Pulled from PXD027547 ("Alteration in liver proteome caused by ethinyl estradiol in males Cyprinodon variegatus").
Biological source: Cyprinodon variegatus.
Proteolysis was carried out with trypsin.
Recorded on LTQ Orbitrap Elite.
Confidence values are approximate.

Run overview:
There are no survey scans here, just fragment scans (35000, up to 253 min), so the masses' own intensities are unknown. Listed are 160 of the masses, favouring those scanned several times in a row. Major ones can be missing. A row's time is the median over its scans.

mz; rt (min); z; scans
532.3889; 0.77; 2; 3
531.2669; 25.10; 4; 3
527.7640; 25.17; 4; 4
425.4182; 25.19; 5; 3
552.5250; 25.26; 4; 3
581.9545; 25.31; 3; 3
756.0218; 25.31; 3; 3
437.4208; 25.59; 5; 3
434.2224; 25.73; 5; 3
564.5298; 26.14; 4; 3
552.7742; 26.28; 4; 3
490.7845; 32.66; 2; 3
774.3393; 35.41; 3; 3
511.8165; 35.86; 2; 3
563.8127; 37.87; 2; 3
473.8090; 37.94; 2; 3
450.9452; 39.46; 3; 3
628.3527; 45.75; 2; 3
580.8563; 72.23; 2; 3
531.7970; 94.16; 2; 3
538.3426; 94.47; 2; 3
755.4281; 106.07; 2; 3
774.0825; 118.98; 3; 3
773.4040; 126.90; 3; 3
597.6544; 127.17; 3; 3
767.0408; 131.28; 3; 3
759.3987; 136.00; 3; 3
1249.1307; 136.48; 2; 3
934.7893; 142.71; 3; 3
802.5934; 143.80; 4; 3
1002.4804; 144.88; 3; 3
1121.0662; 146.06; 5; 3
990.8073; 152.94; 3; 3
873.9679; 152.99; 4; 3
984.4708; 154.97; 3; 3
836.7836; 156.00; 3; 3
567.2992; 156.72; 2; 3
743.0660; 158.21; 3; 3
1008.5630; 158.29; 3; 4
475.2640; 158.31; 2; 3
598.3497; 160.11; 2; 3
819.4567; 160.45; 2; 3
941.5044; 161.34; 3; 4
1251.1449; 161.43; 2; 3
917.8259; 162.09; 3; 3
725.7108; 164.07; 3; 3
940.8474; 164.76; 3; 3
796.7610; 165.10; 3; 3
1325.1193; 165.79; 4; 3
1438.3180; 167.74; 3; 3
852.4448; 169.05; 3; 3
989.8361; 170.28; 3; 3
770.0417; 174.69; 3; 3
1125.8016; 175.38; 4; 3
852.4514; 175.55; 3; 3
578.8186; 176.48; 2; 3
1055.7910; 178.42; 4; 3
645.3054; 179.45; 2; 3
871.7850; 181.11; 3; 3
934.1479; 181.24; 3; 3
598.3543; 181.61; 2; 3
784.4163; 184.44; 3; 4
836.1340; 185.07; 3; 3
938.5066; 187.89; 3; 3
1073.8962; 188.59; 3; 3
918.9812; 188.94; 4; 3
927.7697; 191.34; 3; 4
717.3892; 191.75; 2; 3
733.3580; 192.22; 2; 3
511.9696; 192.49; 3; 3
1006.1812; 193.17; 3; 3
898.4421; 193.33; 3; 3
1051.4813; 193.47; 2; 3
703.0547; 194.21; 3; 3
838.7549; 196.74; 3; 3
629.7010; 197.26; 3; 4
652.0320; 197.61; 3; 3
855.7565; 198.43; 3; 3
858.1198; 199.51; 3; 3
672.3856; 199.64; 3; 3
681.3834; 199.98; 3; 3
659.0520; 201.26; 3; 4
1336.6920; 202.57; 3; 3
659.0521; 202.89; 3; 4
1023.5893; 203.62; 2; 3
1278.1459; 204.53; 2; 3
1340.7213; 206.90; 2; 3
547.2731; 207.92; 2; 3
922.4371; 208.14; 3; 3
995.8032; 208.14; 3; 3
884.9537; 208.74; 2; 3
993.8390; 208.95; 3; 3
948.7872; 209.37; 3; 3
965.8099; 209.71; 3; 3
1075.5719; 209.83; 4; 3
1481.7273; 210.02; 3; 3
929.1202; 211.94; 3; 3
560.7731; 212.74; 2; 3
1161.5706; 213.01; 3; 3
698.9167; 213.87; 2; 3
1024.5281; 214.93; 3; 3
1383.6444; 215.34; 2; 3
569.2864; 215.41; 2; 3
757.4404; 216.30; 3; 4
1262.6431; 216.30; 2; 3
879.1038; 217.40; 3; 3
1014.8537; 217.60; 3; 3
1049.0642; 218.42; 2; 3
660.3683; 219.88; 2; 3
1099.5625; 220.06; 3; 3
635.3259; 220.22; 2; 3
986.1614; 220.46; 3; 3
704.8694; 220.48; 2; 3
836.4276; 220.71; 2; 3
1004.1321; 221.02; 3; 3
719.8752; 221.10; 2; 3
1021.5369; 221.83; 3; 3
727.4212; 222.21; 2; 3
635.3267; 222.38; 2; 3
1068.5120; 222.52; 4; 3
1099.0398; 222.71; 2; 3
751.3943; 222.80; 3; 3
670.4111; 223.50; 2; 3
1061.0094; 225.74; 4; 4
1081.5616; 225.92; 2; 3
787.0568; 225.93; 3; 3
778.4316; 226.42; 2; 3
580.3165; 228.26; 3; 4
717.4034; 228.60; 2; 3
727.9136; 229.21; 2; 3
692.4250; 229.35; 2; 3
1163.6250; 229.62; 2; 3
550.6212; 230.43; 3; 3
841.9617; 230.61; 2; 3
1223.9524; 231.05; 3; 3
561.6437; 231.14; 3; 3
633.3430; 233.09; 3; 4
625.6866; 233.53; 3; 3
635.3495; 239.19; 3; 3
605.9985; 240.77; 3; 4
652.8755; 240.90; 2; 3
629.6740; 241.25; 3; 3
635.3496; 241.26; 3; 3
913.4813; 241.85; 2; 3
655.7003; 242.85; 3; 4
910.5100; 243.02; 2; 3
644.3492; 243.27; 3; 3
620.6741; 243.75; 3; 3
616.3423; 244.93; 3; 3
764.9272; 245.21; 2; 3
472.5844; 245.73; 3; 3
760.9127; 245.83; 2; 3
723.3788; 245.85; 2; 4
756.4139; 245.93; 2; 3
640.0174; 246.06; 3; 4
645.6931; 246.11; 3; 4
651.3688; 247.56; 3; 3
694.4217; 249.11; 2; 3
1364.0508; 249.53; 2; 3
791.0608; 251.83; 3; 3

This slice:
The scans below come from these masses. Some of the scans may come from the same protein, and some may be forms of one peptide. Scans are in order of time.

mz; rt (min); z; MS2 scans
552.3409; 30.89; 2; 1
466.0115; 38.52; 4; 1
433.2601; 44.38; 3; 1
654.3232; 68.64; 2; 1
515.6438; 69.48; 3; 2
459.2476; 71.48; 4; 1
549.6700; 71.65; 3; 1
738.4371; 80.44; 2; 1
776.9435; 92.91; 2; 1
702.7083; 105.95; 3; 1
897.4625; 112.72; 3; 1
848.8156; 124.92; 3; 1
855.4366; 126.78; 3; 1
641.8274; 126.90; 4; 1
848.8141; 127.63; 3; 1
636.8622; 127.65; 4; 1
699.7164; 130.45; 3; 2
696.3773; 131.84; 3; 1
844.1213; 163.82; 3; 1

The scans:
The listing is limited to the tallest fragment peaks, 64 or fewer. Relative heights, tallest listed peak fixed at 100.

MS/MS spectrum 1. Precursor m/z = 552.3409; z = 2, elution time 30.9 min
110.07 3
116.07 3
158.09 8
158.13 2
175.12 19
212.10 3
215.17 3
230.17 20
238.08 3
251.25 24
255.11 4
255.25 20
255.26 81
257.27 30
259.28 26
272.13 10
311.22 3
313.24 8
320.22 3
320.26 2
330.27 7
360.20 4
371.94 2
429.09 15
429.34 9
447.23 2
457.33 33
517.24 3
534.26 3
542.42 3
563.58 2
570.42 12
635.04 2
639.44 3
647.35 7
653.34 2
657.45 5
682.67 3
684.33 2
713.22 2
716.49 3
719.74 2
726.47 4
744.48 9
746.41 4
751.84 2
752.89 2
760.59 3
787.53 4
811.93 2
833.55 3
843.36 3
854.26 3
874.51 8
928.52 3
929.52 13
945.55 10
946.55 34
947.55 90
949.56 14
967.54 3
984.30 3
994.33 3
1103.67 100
Ions assigned: 175.12 -> y1+ +R, 360.20 -> y3+ +AN, 447.23 -> y4+ +S, 534.26 -> y5+ +S, 647.35 -> y6+ +I, 746.41 -> y7+ +V, 457.33 -> b2+ +K[TMT6plex]V, 570.42 -> b3+ +I, 657.45 -> b4+ +S, 744.48 -> b5+ +S, 158.09 -> y1-NH3+, 272.13 -> y2-NH3+, 517.24 -> y5-NH3+, 639.44 -> b4-H2O+, 320.22 -> b4-H2O++, 726.47 -> b5-H2O+, 330.27 -> a1+, 429.34 -> a2+, 542.42 -> a3+, 716.49 -> a5+, 1103.67 -> precursor+, 230.17 -> tag ion
Match: K[TMT6plex]VISSANR, likely; or [TMT6plex]-KVISSANR, unlikely
The fragments leave the site open.
From: Large ribosomal subunit protein uL2 (A0A3Q2GL56)

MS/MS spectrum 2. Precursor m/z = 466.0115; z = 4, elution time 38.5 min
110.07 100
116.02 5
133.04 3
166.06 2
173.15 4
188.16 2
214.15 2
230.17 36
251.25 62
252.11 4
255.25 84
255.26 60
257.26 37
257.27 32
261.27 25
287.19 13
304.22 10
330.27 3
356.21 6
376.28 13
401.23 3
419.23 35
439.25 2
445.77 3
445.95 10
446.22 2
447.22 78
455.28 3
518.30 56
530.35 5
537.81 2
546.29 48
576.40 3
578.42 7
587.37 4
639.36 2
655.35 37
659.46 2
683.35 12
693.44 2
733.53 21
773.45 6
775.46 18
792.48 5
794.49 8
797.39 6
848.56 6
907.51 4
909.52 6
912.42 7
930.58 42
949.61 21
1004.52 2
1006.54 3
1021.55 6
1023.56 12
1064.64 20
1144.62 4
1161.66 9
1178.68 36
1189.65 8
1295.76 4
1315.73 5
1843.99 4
Ions assigned: 376.28 -> y1+ +K[TMT6plex], 733.53 -> y2+ +K[TMT6plex], 848.56 -> y3+ +D, 949.61 -> y4+ +T, 1064.64 -> y5+ +D, 1178.68 -> y6+ +N, 1315.73 -> y7+ +H, 439.25 -> y7+++, 287.19 -> b1+ +[TMT6plex]-G, 447.22 -> b2+ +C[Carbamidomethyl], 546.29 -> b3+ +V, 683.35 -> b4+ +H, 797.39 -> b5+ +N, 912.42 -> b6+ +D, 1161.66 -> y6-NH3+, 419.23 -> a2+, 518.30 -> a3+, 655.35 -> a4+, 252.11 -> internal-HN, 110.07 -> immonium H, 133.04 -> immonium C(cam), 230.17 -> tag ion
Match: [TMT6plex]-GC[Carbamidomethyl]VHNDTDK[TMT6plex]K[TMT6plex], confident
From: Sterol carrier protein 2b (A0A3Q2GC28)

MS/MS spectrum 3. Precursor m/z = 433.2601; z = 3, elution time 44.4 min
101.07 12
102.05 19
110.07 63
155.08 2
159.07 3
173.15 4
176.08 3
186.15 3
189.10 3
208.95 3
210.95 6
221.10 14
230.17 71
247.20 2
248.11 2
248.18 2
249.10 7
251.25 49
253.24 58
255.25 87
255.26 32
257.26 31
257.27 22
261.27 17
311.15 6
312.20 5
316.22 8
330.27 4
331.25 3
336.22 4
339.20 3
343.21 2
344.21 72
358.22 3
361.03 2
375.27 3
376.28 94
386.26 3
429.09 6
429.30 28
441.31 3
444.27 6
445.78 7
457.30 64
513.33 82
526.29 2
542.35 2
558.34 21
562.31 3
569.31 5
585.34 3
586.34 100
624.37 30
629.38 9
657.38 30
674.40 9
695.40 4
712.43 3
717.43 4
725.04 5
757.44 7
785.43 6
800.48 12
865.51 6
Ions assigned: 376.28 -> y1+ +K[TMT6plex], 513.33 -> y2+ +H, 712.43 -> y4+ +AQ, 344.21 -> b1+ +[TMT6plex]-N, 457.30 -> b2+ +L, 586.34 -> b3+ +E, 657.38 -> b4+ +A, 785.43 -> b5+ +Q, 624.37 -> y3-NH3+, 695.40 -> y4-NH3+, 569.31 -> b3-NH3+, 316.22 -> a1+, 429.30 -> a2+, 558.34 -> a3+, 629.38 -> a4+, 757.44 -> a5+, 101.07 -> immonium Q, 102.05 -> immonium E, 110.07 -> immonium H, 230.17 -> tag ion
Match: [TMT6plex]-NLEAQHK[TMT6plex], confident
From: Septin (A0A3Q2E5Y3)

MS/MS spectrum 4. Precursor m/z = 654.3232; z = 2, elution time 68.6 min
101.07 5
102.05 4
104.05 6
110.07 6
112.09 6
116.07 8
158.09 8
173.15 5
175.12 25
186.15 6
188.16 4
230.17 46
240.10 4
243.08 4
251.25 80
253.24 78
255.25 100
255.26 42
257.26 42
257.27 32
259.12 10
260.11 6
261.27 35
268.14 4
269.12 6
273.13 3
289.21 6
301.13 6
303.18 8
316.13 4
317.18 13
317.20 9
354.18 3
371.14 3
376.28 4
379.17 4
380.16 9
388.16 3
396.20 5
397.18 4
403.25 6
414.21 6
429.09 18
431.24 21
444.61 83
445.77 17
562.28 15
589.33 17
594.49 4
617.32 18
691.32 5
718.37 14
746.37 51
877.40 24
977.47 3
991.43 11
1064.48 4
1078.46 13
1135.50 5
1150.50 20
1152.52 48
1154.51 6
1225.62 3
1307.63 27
Ions assigned: 175.12 -> y1+ +R, 303.18 -> y2+ +Q, 562.28 -> y4+ +MQ, 691.32 -> y5+ +E, 991.43 -> y7+ +NW, 317.20 -> b1+ +[TMT6plex]-S, 431.24 -> b2+ +N, 617.32 -> b3+ +W, 746.37 -> b4+ +E, 877.40 -> b5+ +M, 158.09 -> y1-NH3+, 414.21 -> y3-NH3+, 289.21 -> a1+, 403.25 -> a2+, 589.33 -> a3+, 718.37 -> a4+, 1307.63 -> precursor+, 388.16 -> internal-MQQ, 101.07 -> immonium Q, 102.05 -> immonium E, 104.05 -> immonium M, 112.09 -> immonium R-NH3, 230.17 -> tag ion
Match: [TMT6plex]-SNWEMQQR, confident
From: Septin (A0A3Q2E5Y3)

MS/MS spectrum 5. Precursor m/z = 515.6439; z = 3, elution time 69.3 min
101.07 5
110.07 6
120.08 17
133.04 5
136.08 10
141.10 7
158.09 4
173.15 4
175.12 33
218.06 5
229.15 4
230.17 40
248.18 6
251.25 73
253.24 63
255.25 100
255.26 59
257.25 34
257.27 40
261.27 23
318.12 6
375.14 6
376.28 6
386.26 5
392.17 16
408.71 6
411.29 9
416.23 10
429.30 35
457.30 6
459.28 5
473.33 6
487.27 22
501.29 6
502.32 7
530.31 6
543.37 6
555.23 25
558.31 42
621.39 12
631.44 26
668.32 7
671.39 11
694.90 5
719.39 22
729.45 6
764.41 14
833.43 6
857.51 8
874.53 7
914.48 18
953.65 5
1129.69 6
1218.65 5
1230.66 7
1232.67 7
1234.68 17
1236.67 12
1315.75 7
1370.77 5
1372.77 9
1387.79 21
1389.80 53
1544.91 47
Ions assigned: 175.12 -> y1+ +R, 631.44 -> y3+ +VK[TMT6plex], 874.53 -> y5+ +QD, 1129.69 -> y8+ +AAL, 416.23 -> b2+ +[TMT6plex]-GE, 487.27 -> b3+ +A, 558.31 -> b4+ +A, 671.39 -> b5+ +L, 914.48 -> b7+ +QD, 158.09 -> y1-NH3+, 729.45 -> y4-NH3+, 857.51 -> y5-NH3+, 459.28 -> a3+, 530.31 -> a4+, 1544.91 -> precursor+, 101.07 -> immonium Q, 230.17 -> tag ion
Match: [TMT6plex]-GEAALQDVK[TMT6plex]R, confident
From: Dehydrogenase/reductase (SDR family) member 13b.1 (A0A3Q2DP90)

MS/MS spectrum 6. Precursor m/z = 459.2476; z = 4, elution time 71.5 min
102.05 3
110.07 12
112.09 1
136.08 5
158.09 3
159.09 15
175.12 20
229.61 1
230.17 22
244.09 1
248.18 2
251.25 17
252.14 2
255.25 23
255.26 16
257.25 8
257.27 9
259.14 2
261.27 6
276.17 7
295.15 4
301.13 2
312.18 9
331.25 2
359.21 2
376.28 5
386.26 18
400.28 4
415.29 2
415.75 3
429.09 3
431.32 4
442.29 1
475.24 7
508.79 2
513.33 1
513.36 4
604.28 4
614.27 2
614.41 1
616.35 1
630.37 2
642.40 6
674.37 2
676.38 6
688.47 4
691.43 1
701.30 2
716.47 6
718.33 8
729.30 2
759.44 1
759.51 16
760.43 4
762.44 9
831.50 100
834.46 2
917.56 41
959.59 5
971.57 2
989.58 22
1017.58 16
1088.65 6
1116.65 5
Ions assigned: 175.12 -> y1+ +R, 312.18 -> y2+ +H, 475.24 -> y3+ +Y, 604.28 -> y4+ +E, 718.33 -> y5+ +N, 359.21 -> b1+ +[TMT6plex]-E, 716.47 -> b2+ +K[TMT6plex], 831.50 -> b3+ +D, 1017.58 -> b4+ +W, 1116.65 -> b5+ +V, 158.09 -> y1-NH3+, 295.15 -> y2-NH3+, 229.61 -> y3-NH3++, 701.30 -> y5-NH3+, 688.47 -> a2+, 989.58 -> a4+, 1088.65 -> a5+, 244.09 -> internal-NE, 301.13 -> internal-YH, 102.05 -> immonium E, 110.07 -> immonium H, 112.09 -> immonium R-NH3, 136.08 -> immonium Y, 159.09 -> immonium W, 230.17 -> tag ion
Match: [TMT6plex]-EK[TMT6plex]DWVNEYHR, confident
From: Xaa-Pro aminopeptidase 1 (A0A3Q2EIP7)

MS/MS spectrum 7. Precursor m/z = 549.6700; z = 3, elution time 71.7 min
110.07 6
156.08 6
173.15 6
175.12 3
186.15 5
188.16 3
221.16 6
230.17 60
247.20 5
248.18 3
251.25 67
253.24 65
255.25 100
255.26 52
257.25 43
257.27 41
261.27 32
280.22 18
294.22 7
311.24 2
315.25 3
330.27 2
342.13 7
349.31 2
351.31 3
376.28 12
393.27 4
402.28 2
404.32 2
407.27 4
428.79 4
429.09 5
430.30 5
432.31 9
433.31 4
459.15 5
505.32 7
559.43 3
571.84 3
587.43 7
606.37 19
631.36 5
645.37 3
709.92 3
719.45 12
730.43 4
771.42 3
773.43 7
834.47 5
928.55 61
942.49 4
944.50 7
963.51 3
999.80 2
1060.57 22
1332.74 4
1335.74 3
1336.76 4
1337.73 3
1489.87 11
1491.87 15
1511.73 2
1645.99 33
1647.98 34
Ions assigned: 376.28 -> y1+ +K[TMT6plex], 505.32 -> y2+ +E, 606.37 -> y3+ +T, 719.45 -> y4+ +I, 834.47 -> y5+ +D, 963.51 -> y6+ +E, 1060.57 -> y7+ +P, 587.43 -> b1+ +[TMT6plex]-K[TMT6plex], 294.22 -> b1++, 407.27 -> b3++ +PE, 928.55 -> b4+ +D, 571.84 -> b6++ +IT, 559.43 -> a1+, 230.17 -> tag ion
Match: [TMT6plex]-K[TMT6plex]PEDITEK[TMT6plex], confident
From: NOP2 nucleolar protein homolog (yeast) (A0A3Q2DKW4)

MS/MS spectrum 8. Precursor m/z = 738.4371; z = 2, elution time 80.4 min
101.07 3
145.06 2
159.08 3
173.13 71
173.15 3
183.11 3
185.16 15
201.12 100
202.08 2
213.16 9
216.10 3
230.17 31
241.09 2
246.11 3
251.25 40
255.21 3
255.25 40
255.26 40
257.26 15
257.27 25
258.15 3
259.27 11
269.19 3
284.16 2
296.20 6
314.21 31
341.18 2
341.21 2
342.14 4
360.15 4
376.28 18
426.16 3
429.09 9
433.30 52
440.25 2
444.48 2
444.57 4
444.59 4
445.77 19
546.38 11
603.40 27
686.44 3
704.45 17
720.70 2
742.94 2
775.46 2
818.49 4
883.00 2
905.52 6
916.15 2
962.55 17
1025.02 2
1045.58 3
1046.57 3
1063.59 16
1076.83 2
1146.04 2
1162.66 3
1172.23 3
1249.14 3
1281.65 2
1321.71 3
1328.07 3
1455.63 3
Ions assigned: 376.28 -> y1+ +K[TMT6plex], 433.30 -> y2+ +G, 546.38 -> y3+ +I, 603.40 -> y4+ +G, 704.45 -> y5+ +T, 818.49 -> y6+ +N, 905.52 -> y7+ +S, 962.55 -> y8+ +G, 1063.59 -> y9+ +T, 1162.66 -> y10+ +V, 201.12 -> b2+ +TV, 314.21 -> b3+ +I, 686.44 -> y5-H2O+, 1045.58 -> y9-H2O+, 1046.57 -> y9-NH3+, 183.11 -> b2-H2O+, 296.20 -> b3-H2O+, 173.13 -> a2+, 145.06 -> internal-GS, 159.08 -> internal-TG, 185.16 -> internal-VI-CO, 202.08 -> internal-SN, 213.16 -> internal-VI, 216.10 -> internal-NT, 246.11 -> internal-TGS, 258.15 -> internal-VTG, 360.15 -> internal-TGSN, 230.17 -> tag ion
Match: TVIVTGSNTGIGK[TMT6plex], confident
From: Dehydrogenase/reductase (SDR family) member 13b.1 (A0A3Q2DP90)

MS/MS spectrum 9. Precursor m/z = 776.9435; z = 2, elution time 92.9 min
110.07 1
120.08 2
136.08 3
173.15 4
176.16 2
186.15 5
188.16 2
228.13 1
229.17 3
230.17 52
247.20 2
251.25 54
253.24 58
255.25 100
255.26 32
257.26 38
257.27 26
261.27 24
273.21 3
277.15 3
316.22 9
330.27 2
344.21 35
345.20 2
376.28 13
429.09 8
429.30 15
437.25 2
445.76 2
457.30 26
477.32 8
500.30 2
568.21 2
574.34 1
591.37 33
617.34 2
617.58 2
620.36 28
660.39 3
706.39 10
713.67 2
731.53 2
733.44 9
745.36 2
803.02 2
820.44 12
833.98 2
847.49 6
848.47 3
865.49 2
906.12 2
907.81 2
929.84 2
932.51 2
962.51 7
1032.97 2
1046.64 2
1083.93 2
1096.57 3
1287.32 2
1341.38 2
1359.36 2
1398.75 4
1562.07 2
Ions assigned: 376.28 -> y1+ +K[TMT6plex], 477.32 -> y2+ +T, 591.37 -> y3+ +N, 706.39 -> y4+ +N[Deamidated], 820.44 -> y5+ +N, 344.21 -> b1+ +[TMT6plex]-N, 457.30 -> b2+ +L, 620.36 -> b3+ +Y, 733.44 -> b4+ +I, 847.49 -> b5+ +N, 962.51 -> b6+ +N[Deamidated], 574.34 -> y3-NH3+, 316.22 -> a1+, 429.30 -> a2+, 136.08 -> immonium Y, 230.17 -> tag ion
Match: [TMT6plex]-NLYINN[Deamidated]NTK[TMT6plex], confident
From: Succinate--CoA ligase [ADP/GDP-forming] subunit alpha, mitochondrial (SUCLG1, A0A3Q2CYA6)

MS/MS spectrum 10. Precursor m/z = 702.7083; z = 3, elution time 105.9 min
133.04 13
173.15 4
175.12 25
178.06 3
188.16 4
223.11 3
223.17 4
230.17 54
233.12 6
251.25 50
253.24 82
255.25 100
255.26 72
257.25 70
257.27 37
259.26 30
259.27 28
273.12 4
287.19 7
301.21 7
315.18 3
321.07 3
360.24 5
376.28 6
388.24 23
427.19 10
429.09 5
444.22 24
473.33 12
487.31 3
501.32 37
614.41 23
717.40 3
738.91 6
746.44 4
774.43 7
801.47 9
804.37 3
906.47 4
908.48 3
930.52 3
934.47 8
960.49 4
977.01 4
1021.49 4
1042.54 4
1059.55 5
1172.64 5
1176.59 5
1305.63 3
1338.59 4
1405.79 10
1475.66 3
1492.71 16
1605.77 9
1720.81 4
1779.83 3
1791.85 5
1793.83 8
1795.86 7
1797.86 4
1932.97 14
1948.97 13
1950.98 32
Ions assigned: 175.12 -> y1+ +R, 444.22 -> y4+ +PGD, 801.47 -> y5+ +K[TMT6plex], 930.52 -> y6+ +E, 1059.55 -> y7+ +E, 1172.64 -> y8+ +L, 1492.71 -> y10+ +C[Carbamidomethyl]C[Carbamidomethyl], 1605.77 -> y11+ +I, 287.19 -> b1+ +[TMT6plex]-G, 388.24 -> b2+ +T, 501.32 -> b3+ +I, 614.41 -> b4+ +I, 774.43 -> b5+ +C[Carbamidomethyl], 934.47 -> b6+ +C[Carbamidomethyl], 1176.59 -> b8+ +LE, 1305.63 -> b9+ +E, 273.12 -> y2-NH3+, 427.19 -> y4-NH3+, 1042.54 -> y7-NH3+, 1475.66 -> y10-NH3+, 360.24 -> a2+, 473.33 -> a3+, 746.44 -> a5+, 906.47 -> a6+, 133.04 -> immonium C(cam), 230.17 -> tag ion
Match: [TMT6plex]-GTIIC[Carbamidomethyl]C[Carbamidomethyl]LEEK[TMT6plex]PGDR, confident
From: Large ribosomal subunit protein uL2 (A0A3Q2GL56)

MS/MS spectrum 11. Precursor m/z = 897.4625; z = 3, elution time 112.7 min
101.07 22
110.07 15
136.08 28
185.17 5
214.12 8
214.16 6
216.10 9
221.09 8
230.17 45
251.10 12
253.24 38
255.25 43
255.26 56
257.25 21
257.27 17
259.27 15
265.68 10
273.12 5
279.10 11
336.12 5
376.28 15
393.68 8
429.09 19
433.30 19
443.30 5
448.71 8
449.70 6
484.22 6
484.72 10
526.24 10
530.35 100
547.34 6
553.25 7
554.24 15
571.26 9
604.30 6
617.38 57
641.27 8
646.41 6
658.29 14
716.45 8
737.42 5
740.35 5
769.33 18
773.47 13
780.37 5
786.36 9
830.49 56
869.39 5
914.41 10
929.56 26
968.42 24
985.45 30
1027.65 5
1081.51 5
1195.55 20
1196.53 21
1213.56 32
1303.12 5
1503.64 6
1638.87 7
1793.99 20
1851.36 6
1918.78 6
Ions assigned: 376.28 -> y1+ +K[TMT6plex], 433.30 -> y2+ +G, 530.35 -> y3+ +P, 265.68 -> y3++, 617.38 -> y4+ +S, 716.45 -> y5+ +V, 773.47 -> y6+ +G, 830.49 -> y7+ +G, 929.56 -> y8+ +V, 571.26 -> b5+, 658.29 -> b6+ +S, 786.36 -> b7+ +Q, 393.68 -> b7++, 914.41 -> b8+ +Q, 985.45 -> b9+ +A, 1213.56 -> b11+ +LD, 553.25 -> b5-H2O+, 554.24 -> b5-NH3+, 641.27 -> b6-NH3+, 769.33 -> b7-NH3+, 448.71 -> b8-H2O++, 968.42 -> b9-NH3+, 484.22 -> b9-H2O++, 484.72 -> b9-NH3++, 1081.51 -> b10-NH3+, 1195.55 -> b11-H2O+, 1196.53 -> b11-NH3+, 1503.64 -> b14-NH3+, 101.07 -> a1+, 214.12 -> internal-VGG, 216.10 -> internal-SQ, 221.09 -> internal-YG, 251.10 -> internal-DY-CO, 273.12 -> internal-GSQ, 279.10 -> internal-DY, 336.12 -> internal-DYG, 110.07 -> immonium H, 136.08 -> immonium Y, 230.17 -> tag ion
Match: QGTFHSQQALDYGSQLVGGVSPGK[TMT6plex], confident
From: Succinate--CoA ligase [ADP/GDP-forming] subunit alpha, mitochondrial (SUCLG1, A0A3Q2CYA6)

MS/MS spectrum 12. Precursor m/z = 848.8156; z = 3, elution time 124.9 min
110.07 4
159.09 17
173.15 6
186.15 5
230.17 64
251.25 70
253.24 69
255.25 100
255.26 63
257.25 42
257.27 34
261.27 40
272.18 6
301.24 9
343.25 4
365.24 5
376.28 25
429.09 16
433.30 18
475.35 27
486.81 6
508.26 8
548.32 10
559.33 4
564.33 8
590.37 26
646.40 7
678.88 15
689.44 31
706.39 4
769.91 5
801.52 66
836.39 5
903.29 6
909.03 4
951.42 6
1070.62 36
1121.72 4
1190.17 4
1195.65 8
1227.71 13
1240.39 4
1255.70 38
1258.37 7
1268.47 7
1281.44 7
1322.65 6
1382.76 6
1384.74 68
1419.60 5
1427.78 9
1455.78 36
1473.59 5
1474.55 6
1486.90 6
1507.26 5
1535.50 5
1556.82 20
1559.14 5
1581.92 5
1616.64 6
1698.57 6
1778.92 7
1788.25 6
Ions assigned: 376.28 -> y1+ +K[TMT6plex], 475.35 -> y2+ +V, 590.37 -> y3+ +D, 689.44 -> y4+ +V, 801.52 -> b3+ +[TMT6plex]-VK[TMT6plex]D, 1070.62 -> b6+ +GPN[Deamidated], 564.33 -> b7++ +G, 1255.70 -> b8+ +Q, 1384.74 -> b9+ +E, 1455.78 -> b10+ +A, 1556.82 -> b11+ +T, 769.91 -> b11-H2O++, 301.24 -> a1+, 1227.71 -> a8+, 1427.78 -> a10+, 159.09 -> immonium W, 230.17 -> tag ion
Match: [TMT6plex]-VK[TMT6plex]DGPN[Deamidated]GQEATWIVDVK[TMT6plex], probable
From: Sterol carrier protein 2b (A0A3Q2GC28)

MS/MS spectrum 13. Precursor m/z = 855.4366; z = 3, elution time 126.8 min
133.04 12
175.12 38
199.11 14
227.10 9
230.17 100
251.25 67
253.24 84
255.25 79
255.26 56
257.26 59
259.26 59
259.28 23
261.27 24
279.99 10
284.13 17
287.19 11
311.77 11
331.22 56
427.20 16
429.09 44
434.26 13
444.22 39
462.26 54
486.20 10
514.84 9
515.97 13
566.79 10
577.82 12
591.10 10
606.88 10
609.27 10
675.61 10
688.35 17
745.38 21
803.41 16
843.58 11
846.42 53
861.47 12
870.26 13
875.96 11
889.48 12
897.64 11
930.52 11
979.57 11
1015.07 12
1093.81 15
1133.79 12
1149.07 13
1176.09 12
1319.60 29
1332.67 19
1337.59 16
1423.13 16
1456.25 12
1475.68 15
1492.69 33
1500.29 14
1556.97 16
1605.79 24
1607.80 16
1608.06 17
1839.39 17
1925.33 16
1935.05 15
Compared with scan 10, the neutral mass is about 458.18 Da heavier. The peaks in common include that scan's y1+, y4+, y6+ and y11+. Moved by the same mass: that scan's b1+ to 745.38 (b5+ here), b2+ to 846.42 (b6+ here).
Ions assigned: 175.12 -> y1+ +R, 444.22 -> y4+ +PGD, 930.52 -> y6+ +EK[TMT6plex], 1332.67 -> y9+ +C[Carbamidomethyl]LE, 1605.79 -> y11+ +IC[Carbamidomethyl], 803.41 -> y11++, 331.22 -> b1+ +[TMT6plex]-T, 462.26 -> b2+ +M, 688.35 -> b4+ +PE, 745.38 -> b5+ +G, 846.42 -> b6+ +T, 427.20 -> y4-NH3+, 1475.68 -> y10-NH3+, 434.26 -> a2+, 284.13 -> internal-PEG, 133.04 -> immonium C(cam), 230.17 -> tag ion
Match: [TMT6plex]-TMPEGTIIC[Carbamidomethyl]C[Carbamidomethyl]LEEK[TMT6plex]PGDR, confident
From: Large ribosomal subunit protein uL2 (A0A3Q2GL56)

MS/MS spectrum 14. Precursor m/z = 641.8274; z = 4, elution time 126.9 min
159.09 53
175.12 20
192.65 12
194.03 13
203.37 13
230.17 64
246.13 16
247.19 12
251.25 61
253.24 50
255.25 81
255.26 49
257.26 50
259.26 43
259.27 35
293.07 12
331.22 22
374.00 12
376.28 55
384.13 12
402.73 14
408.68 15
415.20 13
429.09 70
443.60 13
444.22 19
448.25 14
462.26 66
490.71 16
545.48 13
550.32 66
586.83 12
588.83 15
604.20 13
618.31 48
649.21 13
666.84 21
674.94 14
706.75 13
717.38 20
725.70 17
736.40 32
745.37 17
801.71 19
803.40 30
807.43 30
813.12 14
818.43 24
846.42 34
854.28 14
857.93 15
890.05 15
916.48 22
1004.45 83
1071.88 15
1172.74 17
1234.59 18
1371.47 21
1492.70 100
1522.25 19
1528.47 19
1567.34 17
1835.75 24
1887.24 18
The same neutral mass as scan 13, at another charge and at about the same time. Recurring here: scan 13's b1+, b2+, b5+, b6+, y1+, y4+ and y11++.
Ions assigned: 175.12 -> y1+ +R, 444.22 -> y4+ +PGD, 586.83 -> y8++, 666.84 -> y9++ +C[Carbamidomethyl], 1492.70 -> y10+ +C[Carbamidomethyl], 803.40 -> y11++ +I, 331.22 -> b1+ +[TMT6plex]-T, 462.26 -> b2+ +M, 745.37 -> b5+ +PEG, 846.42 -> b6+ +T, 818.43 -> a6+, 230.17 -> tag ion
Match: [TMT6plex]-TMPEGTIIC[Carbamidomethyl]C[Carbamidomethyl]LEEK[TMT6plex]PGDR, confident
From: Large ribosomal subunit protein uL2 (A0A3Q2GL56)

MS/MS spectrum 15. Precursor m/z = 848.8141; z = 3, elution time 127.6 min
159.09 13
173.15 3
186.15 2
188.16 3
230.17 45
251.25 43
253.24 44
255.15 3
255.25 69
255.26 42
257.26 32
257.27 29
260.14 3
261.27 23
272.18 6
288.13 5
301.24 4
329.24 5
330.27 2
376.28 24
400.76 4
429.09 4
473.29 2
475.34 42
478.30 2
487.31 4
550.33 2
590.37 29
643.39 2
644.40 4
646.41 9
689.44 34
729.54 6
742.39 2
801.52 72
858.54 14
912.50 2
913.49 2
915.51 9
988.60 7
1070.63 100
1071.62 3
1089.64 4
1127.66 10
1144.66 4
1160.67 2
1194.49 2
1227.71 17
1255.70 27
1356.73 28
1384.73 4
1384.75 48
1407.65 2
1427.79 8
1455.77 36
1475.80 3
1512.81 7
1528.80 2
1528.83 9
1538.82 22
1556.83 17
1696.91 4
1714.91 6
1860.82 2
The same precursor as scan 12, but 3 min later. Recurring here: scan 12's b8+, b9+, b10+, b11+, y1+, y2+, y3+ and y4+.
Ions assigned: 376.28 -> y1+ +K[TMT6plex], 475.34 -> y2+ +V, 590.37 -> y3+ +D, 689.44 -> y4+ +V, 988.60 -> y6+ +WI, 1089.64 -> y7+ +T, 1160.67 -> y8+ +A, 329.24 -> b1+ +[TMT6plex]-V, 801.52 -> b3+ +K[TMT6plex]D, 858.54 -> b4+ +G, 478.30 -> b5++ +P, 1070.63 -> b6+ +N[Deamidated], 1127.66 -> b7+ +G, 1255.70 -> b8+ +Q, 1384.75 -> b9+ +E, 1455.77 -> b10+ +A, 1556.83 -> b11+ +T, 1538.82 -> b11-H2O+, 301.24 -> a1+, 1227.71 -> a8+, 1427.79 -> a10+, 1528.83 -> a11+, 260.14 -> internal-TW-CO, 288.13 -> internal-TW, 473.29 -> internal-K[TMT6plex]D, 159.09 -> immonium W, 230.17 -> tag ion
Match: [TMT6plex]-VK[TMT6plex]DGPN[Deamidated]GQEATWIVDVK[TMT6plex], confident
From: Sterol carrier protein 2b (A0A3Q2GC28)

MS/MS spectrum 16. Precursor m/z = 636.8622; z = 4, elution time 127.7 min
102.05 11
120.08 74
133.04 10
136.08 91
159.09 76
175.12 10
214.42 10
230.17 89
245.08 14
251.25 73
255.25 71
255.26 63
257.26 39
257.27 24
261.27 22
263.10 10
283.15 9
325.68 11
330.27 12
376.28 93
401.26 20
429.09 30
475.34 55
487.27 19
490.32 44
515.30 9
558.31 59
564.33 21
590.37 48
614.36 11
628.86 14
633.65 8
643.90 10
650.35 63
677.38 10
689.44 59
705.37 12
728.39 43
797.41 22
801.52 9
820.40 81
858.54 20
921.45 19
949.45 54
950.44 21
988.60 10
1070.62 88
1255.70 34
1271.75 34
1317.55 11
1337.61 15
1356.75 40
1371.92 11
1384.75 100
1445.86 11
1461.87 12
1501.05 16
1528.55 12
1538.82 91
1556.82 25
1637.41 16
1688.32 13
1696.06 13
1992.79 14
The same neutral mass as scan 15, in a different charge state and at about the same time. Shared peaks include scan 15's b8+, b9+, b11+, y1+, y2+, y3+, y4+ and y6+.
Ions assigned: 376.28 -> y1+ +K[TMT6plex], 475.34 -> y2+ +V, 590.37 -> y3+ +D, 689.44 -> y4+ +V, 988.60 -> y6+ +WI, 801.52 -> b3+ +[TMT6plex]-VK[TMT6plex]D, 401.26 -> b3++, 858.54 -> b4+ +G, 1070.62 -> b6+ +PN[Deamidated], 564.33 -> b7++ +G, 1255.70 -> b8+ +Q, 1384.75 -> b9+ +E, 728.39 -> b10++ +A, 1556.82 -> b11+ +T, 1538.82 -> b11-H2O+, 1356.75 -> a9+, 102.05 -> immonium E, 159.09 -> immonium W, 230.17 -> tag ion
Match: [TMT6plex]-VK[TMT6plex]DGPN[Deamidated]GQEATWIVDVK[TMT6plex], probable
From: Sterol carrier protein 2b (A0A3Q2GC28)

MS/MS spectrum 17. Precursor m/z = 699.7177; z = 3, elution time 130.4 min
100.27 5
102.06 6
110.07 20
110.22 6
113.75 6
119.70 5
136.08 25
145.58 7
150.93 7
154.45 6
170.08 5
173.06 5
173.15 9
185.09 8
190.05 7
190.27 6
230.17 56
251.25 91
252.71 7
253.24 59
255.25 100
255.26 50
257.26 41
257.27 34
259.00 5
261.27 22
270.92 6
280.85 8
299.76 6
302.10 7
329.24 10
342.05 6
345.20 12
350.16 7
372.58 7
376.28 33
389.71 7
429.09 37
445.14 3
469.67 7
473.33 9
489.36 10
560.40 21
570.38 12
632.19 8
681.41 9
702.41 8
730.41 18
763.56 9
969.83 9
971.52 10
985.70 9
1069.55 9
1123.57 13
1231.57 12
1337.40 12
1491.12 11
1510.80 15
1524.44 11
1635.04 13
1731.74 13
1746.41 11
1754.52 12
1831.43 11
Ions assigned: 376.28 -> y1+ +K[TMT6plex], 489.36 -> y2+ +L, 560.40 -> y3+ +A, 329.24 -> b1+ +[TMT6plex]-V, 570.38 -> b4+ +IAG, 730.41 -> b5+ +C[Carbamidomethyl], 1123.57 -> b8+ +YTE, 702.41 -> a5+, 102.06 -> immonium E, 136.08 -> immonium Y, 230.17 -> tag ion
Match: [TMT6plex]-VIAGC[Carbamidomethyl]YTEN[Deamidated]GEIALK[TMT6plex], likely
From: Dehydrogenase/reductase (SDR family) member 9 (A0A3Q2DN16), if the peptide is right

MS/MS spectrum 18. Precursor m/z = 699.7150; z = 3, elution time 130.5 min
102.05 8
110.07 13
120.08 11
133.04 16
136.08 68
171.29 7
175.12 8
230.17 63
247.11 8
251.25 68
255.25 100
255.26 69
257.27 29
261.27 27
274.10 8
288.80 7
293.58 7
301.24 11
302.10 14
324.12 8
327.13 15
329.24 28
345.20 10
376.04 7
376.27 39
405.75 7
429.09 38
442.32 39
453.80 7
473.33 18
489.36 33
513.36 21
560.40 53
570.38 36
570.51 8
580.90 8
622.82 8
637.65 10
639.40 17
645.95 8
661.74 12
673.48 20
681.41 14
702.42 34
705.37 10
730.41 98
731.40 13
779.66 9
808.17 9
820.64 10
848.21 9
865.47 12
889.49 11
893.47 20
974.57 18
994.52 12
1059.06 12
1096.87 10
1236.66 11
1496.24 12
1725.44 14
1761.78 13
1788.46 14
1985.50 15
Ions assigned: 376.27 -> y1+ +K[TMT6plex], 489.36 -> y2+ +L, 560.40 -> y3+ +A, 673.48 -> y4+ +I, 974.57 -> y7+ +N[Deamidated]GE, 329.24 -> b1+ +[TMT6plex]-V, 442.32 -> b2+ +I, 513.36 -> b3+ +A, 570.38 -> b4+ +G, 730.41 -> b5+ +C[Carbamidomethyl], 893.47 -> b6+ +Y, 994.52 -> b7+ +T, 301.24 -> a1+, 702.42 -> a5+, 865.47 -> a6+, 302.10 -> internal-EN[Deamidated]G, 102.05 -> immonium E, 133.04 -> immonium C(cam), 136.08 -> immonium Y, 230.17 -> tag ion
Match: [TMT6plex]-VIAGC[Carbamidomethyl]YTEN[Deamidated]GEIALK[TMT6plex], probable
From: Dehydrogenase/reductase (SDR family) member 9 (A0A3Q2DN16)

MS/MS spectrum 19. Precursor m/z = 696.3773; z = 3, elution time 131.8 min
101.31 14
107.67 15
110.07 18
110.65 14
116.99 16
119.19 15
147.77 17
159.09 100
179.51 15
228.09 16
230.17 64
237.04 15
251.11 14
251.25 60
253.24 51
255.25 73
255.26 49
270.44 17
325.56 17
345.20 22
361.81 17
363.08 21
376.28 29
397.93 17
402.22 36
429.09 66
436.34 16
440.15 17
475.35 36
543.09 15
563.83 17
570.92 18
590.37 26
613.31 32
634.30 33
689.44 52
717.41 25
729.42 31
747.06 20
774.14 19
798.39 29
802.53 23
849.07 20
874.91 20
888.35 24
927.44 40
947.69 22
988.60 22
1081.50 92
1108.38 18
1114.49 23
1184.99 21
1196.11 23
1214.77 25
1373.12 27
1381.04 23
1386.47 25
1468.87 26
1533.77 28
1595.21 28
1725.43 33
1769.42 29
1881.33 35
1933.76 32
Against scan 16, this peptide measures about 457.31 Da lighter. Shared peaks include scan 16's y1+, y2+, y3+, y4+ and y6+. Shifted by that mass: scan 16's b6+ to 613.31 (b4+ here), b8+ to 798.39 (b6+ here), b9+ to 927.44 (b7+ here).
Ions assigned: 376.28 -> y1+ +K[TMT6plex], 475.35 -> y2+ +V, 590.37 -> y3+ +D, 689.44 -> y4+ +V, 802.53 -> y5+ +I, 988.60 -> y6+ +W, 345.20 -> b1+ +[TMT6plex]-D, 402.22 -> b2+ +G, 613.31 -> b4+ +PN, 798.39 -> b6+ +GQ, 927.44 -> b7+ +E, 159.09 -> immonium W, 230.17 -> tag ion
Match: [TMT6plex]-DGPNGQEATWIVDVK[TMT6plex], confident
From: Sterol carrier protein 2b (A0A3Q2GC28)

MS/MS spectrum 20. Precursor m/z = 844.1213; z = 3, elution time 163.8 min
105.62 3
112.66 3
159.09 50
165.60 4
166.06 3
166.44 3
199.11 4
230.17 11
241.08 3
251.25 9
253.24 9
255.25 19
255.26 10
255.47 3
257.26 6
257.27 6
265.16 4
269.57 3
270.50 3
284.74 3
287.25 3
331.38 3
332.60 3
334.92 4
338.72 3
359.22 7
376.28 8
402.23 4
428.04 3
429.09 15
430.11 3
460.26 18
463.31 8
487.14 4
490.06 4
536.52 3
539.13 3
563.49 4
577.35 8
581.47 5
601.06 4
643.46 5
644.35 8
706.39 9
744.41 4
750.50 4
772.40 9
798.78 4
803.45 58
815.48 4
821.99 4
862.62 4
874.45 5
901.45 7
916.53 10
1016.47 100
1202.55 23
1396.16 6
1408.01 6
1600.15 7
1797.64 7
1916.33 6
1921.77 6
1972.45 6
Ions assigned: 376.28 -> y1+ +K[TMT6plex], 463.31 -> y2+ +S, 577.35 -> y3+ +N, 706.39 -> y4+ +E, 803.45 -> y5+ +P, 402.23 -> y5++, 916.53 -> y6+ +L, 359.22 -> b1+ +[TMT6plex]-E, 460.26 -> b2+ +T, 644.35 -> b4+ +PS, 772.40 -> b5+ +Q, 901.45 -> b6+ +E, 1016.47 -> b7+ +D, 1202.55 -> b8+ +W, 744.41 -> a5+, 199.11 -> internal-TP, 159.09 -> immonium W, 230.17 -> tag ion
Match: [TMT6plex]-ETPSQEDWLISVLPENSK[TMT6plex], confident
From: Xaa-Pro aminopeptidase 1 (A0A3Q2EIP7)

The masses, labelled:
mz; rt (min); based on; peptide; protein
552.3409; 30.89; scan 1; K[TMT6plex]VISSANR (site uncertain); Large ribosomal subunit protein uL2 (A0A3Q2GL56)
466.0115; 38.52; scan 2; [TMT6plex]-GC[Carbamidomethyl]VHNDTDK[TMT6plex]K[TMT6plex]; Sterol carrier protein 2b (A0A3Q2GC28)
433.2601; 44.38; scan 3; [TMT6plex]-NLEAQHK[TMT6plex]; Septin (A0A3Q2E5Y3)
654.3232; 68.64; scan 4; [TMT6plex]-SNWEMQQR; Septin (A0A3Q2E5Y3)
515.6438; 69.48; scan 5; [TMT6plex]-GEAALQDVK[TMT6plex]R; Dehydrogenase/reductase (SDR family) member 13b.1 (A0A3Q2DP90)
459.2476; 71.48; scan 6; [TMT6plex]-EK[TMT6plex]DWVNEYHR; Xaa-Pro aminopeptidase 1 (A0A3Q2EIP7)
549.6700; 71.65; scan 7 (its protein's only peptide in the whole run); [TMT6plex]-K[TMT6plex]PEDITEK[TMT6plex]; NOP2 nucleolar protein homolog (yeast) (A0A3Q2DKW4) (rests on one peptide)
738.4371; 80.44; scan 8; TVIVTGSNTGIGK[TMT6plex]; Dehydrogenase/reductase (SDR family) member 13b.1 (A0A3Q2DP90)
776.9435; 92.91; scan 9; [TMT6plex]-NLYINN[Deamidated]NTK[TMT6plex]; SUCLG1
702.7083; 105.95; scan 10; [TMT6plex]-GTIIC[Carbamidomethyl]C[Carbamidomethyl]LEEK[TMT6plex]PGDR; Large ribosomal subunit protein uL2 (A0A3Q2GL56)
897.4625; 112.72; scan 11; QGTFHSQQALDYGSQLVGGVSPGK[TMT6plex]; SUCLG1
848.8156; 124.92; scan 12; [TMT6plex]-VK[TMT6plex]DGPN[Deamidated]GQEATWIVDVK[TMT6plex]; Sterol carrier protein 2b (A0A3Q2GC28)
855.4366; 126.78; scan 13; [TMT6plex]-TMPEGTIIC[Carbamidomethyl]C[Carbamidomethyl]LEEK[TMT6plex]PGDR; Large ribosomal subunit protein uL2 (A0A3Q2GL56)
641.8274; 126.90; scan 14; [TMT6plex]-TMPEGTIIC[Carbamidomethyl]C[Carbamidomethyl]LEEK[TMT6plex]PGDR; Large ribosomal subunit protein uL2 (A0A3Q2GL56)
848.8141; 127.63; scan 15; [TMT6plex]-VK[TMT6plex]DGPN[Deamidated]GQEATWIVDVK[TMT6plex]; Sterol carrier protein 2b (A0A3Q2GC28)
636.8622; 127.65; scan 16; [TMT6plex]-VK[TMT6plex]DGPN[Deamidated]GQEATWIVDVK[TMT6plex]; Sterol carrier protein 2b (A0A3Q2GC28)
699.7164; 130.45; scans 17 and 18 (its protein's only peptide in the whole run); [TMT6plex]-VIAGC[Carbamidomethyl]YTEN[Deamidated]GEIALK[TMT6plex]; Dehydrogenase/reductase (SDR family) member 9 (A0A3Q2DN16) (rests on one peptide)
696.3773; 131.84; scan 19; [TMT6plex]-DGPNGQEATWIVDVK[TMT6plex]; Sterol carrier protein 2b (A0A3Q2GC28)
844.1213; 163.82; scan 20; [TMT6plex]-ETPSQEDWLISVLPENSK[TMT6plex]; Xaa-Pro aminopeptidase 1 (A0A3Q2EIP7)

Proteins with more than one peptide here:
- Scans 1, 10, 13 and 14: 3 peptides of Large ribosomal subunit protein uL2 (A0A3Q2GL56). These scans cover residues 106-123 and 156-163 of its 257 residues.
- Scans 2, 12, 15, 16 and 19: 3 peptides of Sterol carrier protein 2b (A0A3Q2GC28). These scans cover residues 48-64 and 68-77 of its 132 residues.
- Scans 3 and 4: 2 peptides of Septin (A0A3Q2E5Y3). These scans cover residues 377-383 and 397-404 of its 426 residues.
- Scans 5 and 8: 2 peptides of Dehydrogenase/reductase (SDR family) member 13b.1 (A0A3Q2DP90). These scans cover residues 37-49 and 72-81 of its 316 residues.
- Scans 6 and 20: 2 peptides of Xaa-Pro aminopeptidase 1 (A0A3Q2EIP7). These scans cover residues 108-125 and 590-599 of its 629 residues.
- Scans 9 and 11: 2 peptides of Succinate--CoA ligase [ADP/GDP-forming] subunit alpha, mitochondrial (SUCLG1, A0A3Q2CYA6). These scans cover residues 27-35 and 45-68 of its 324 residues.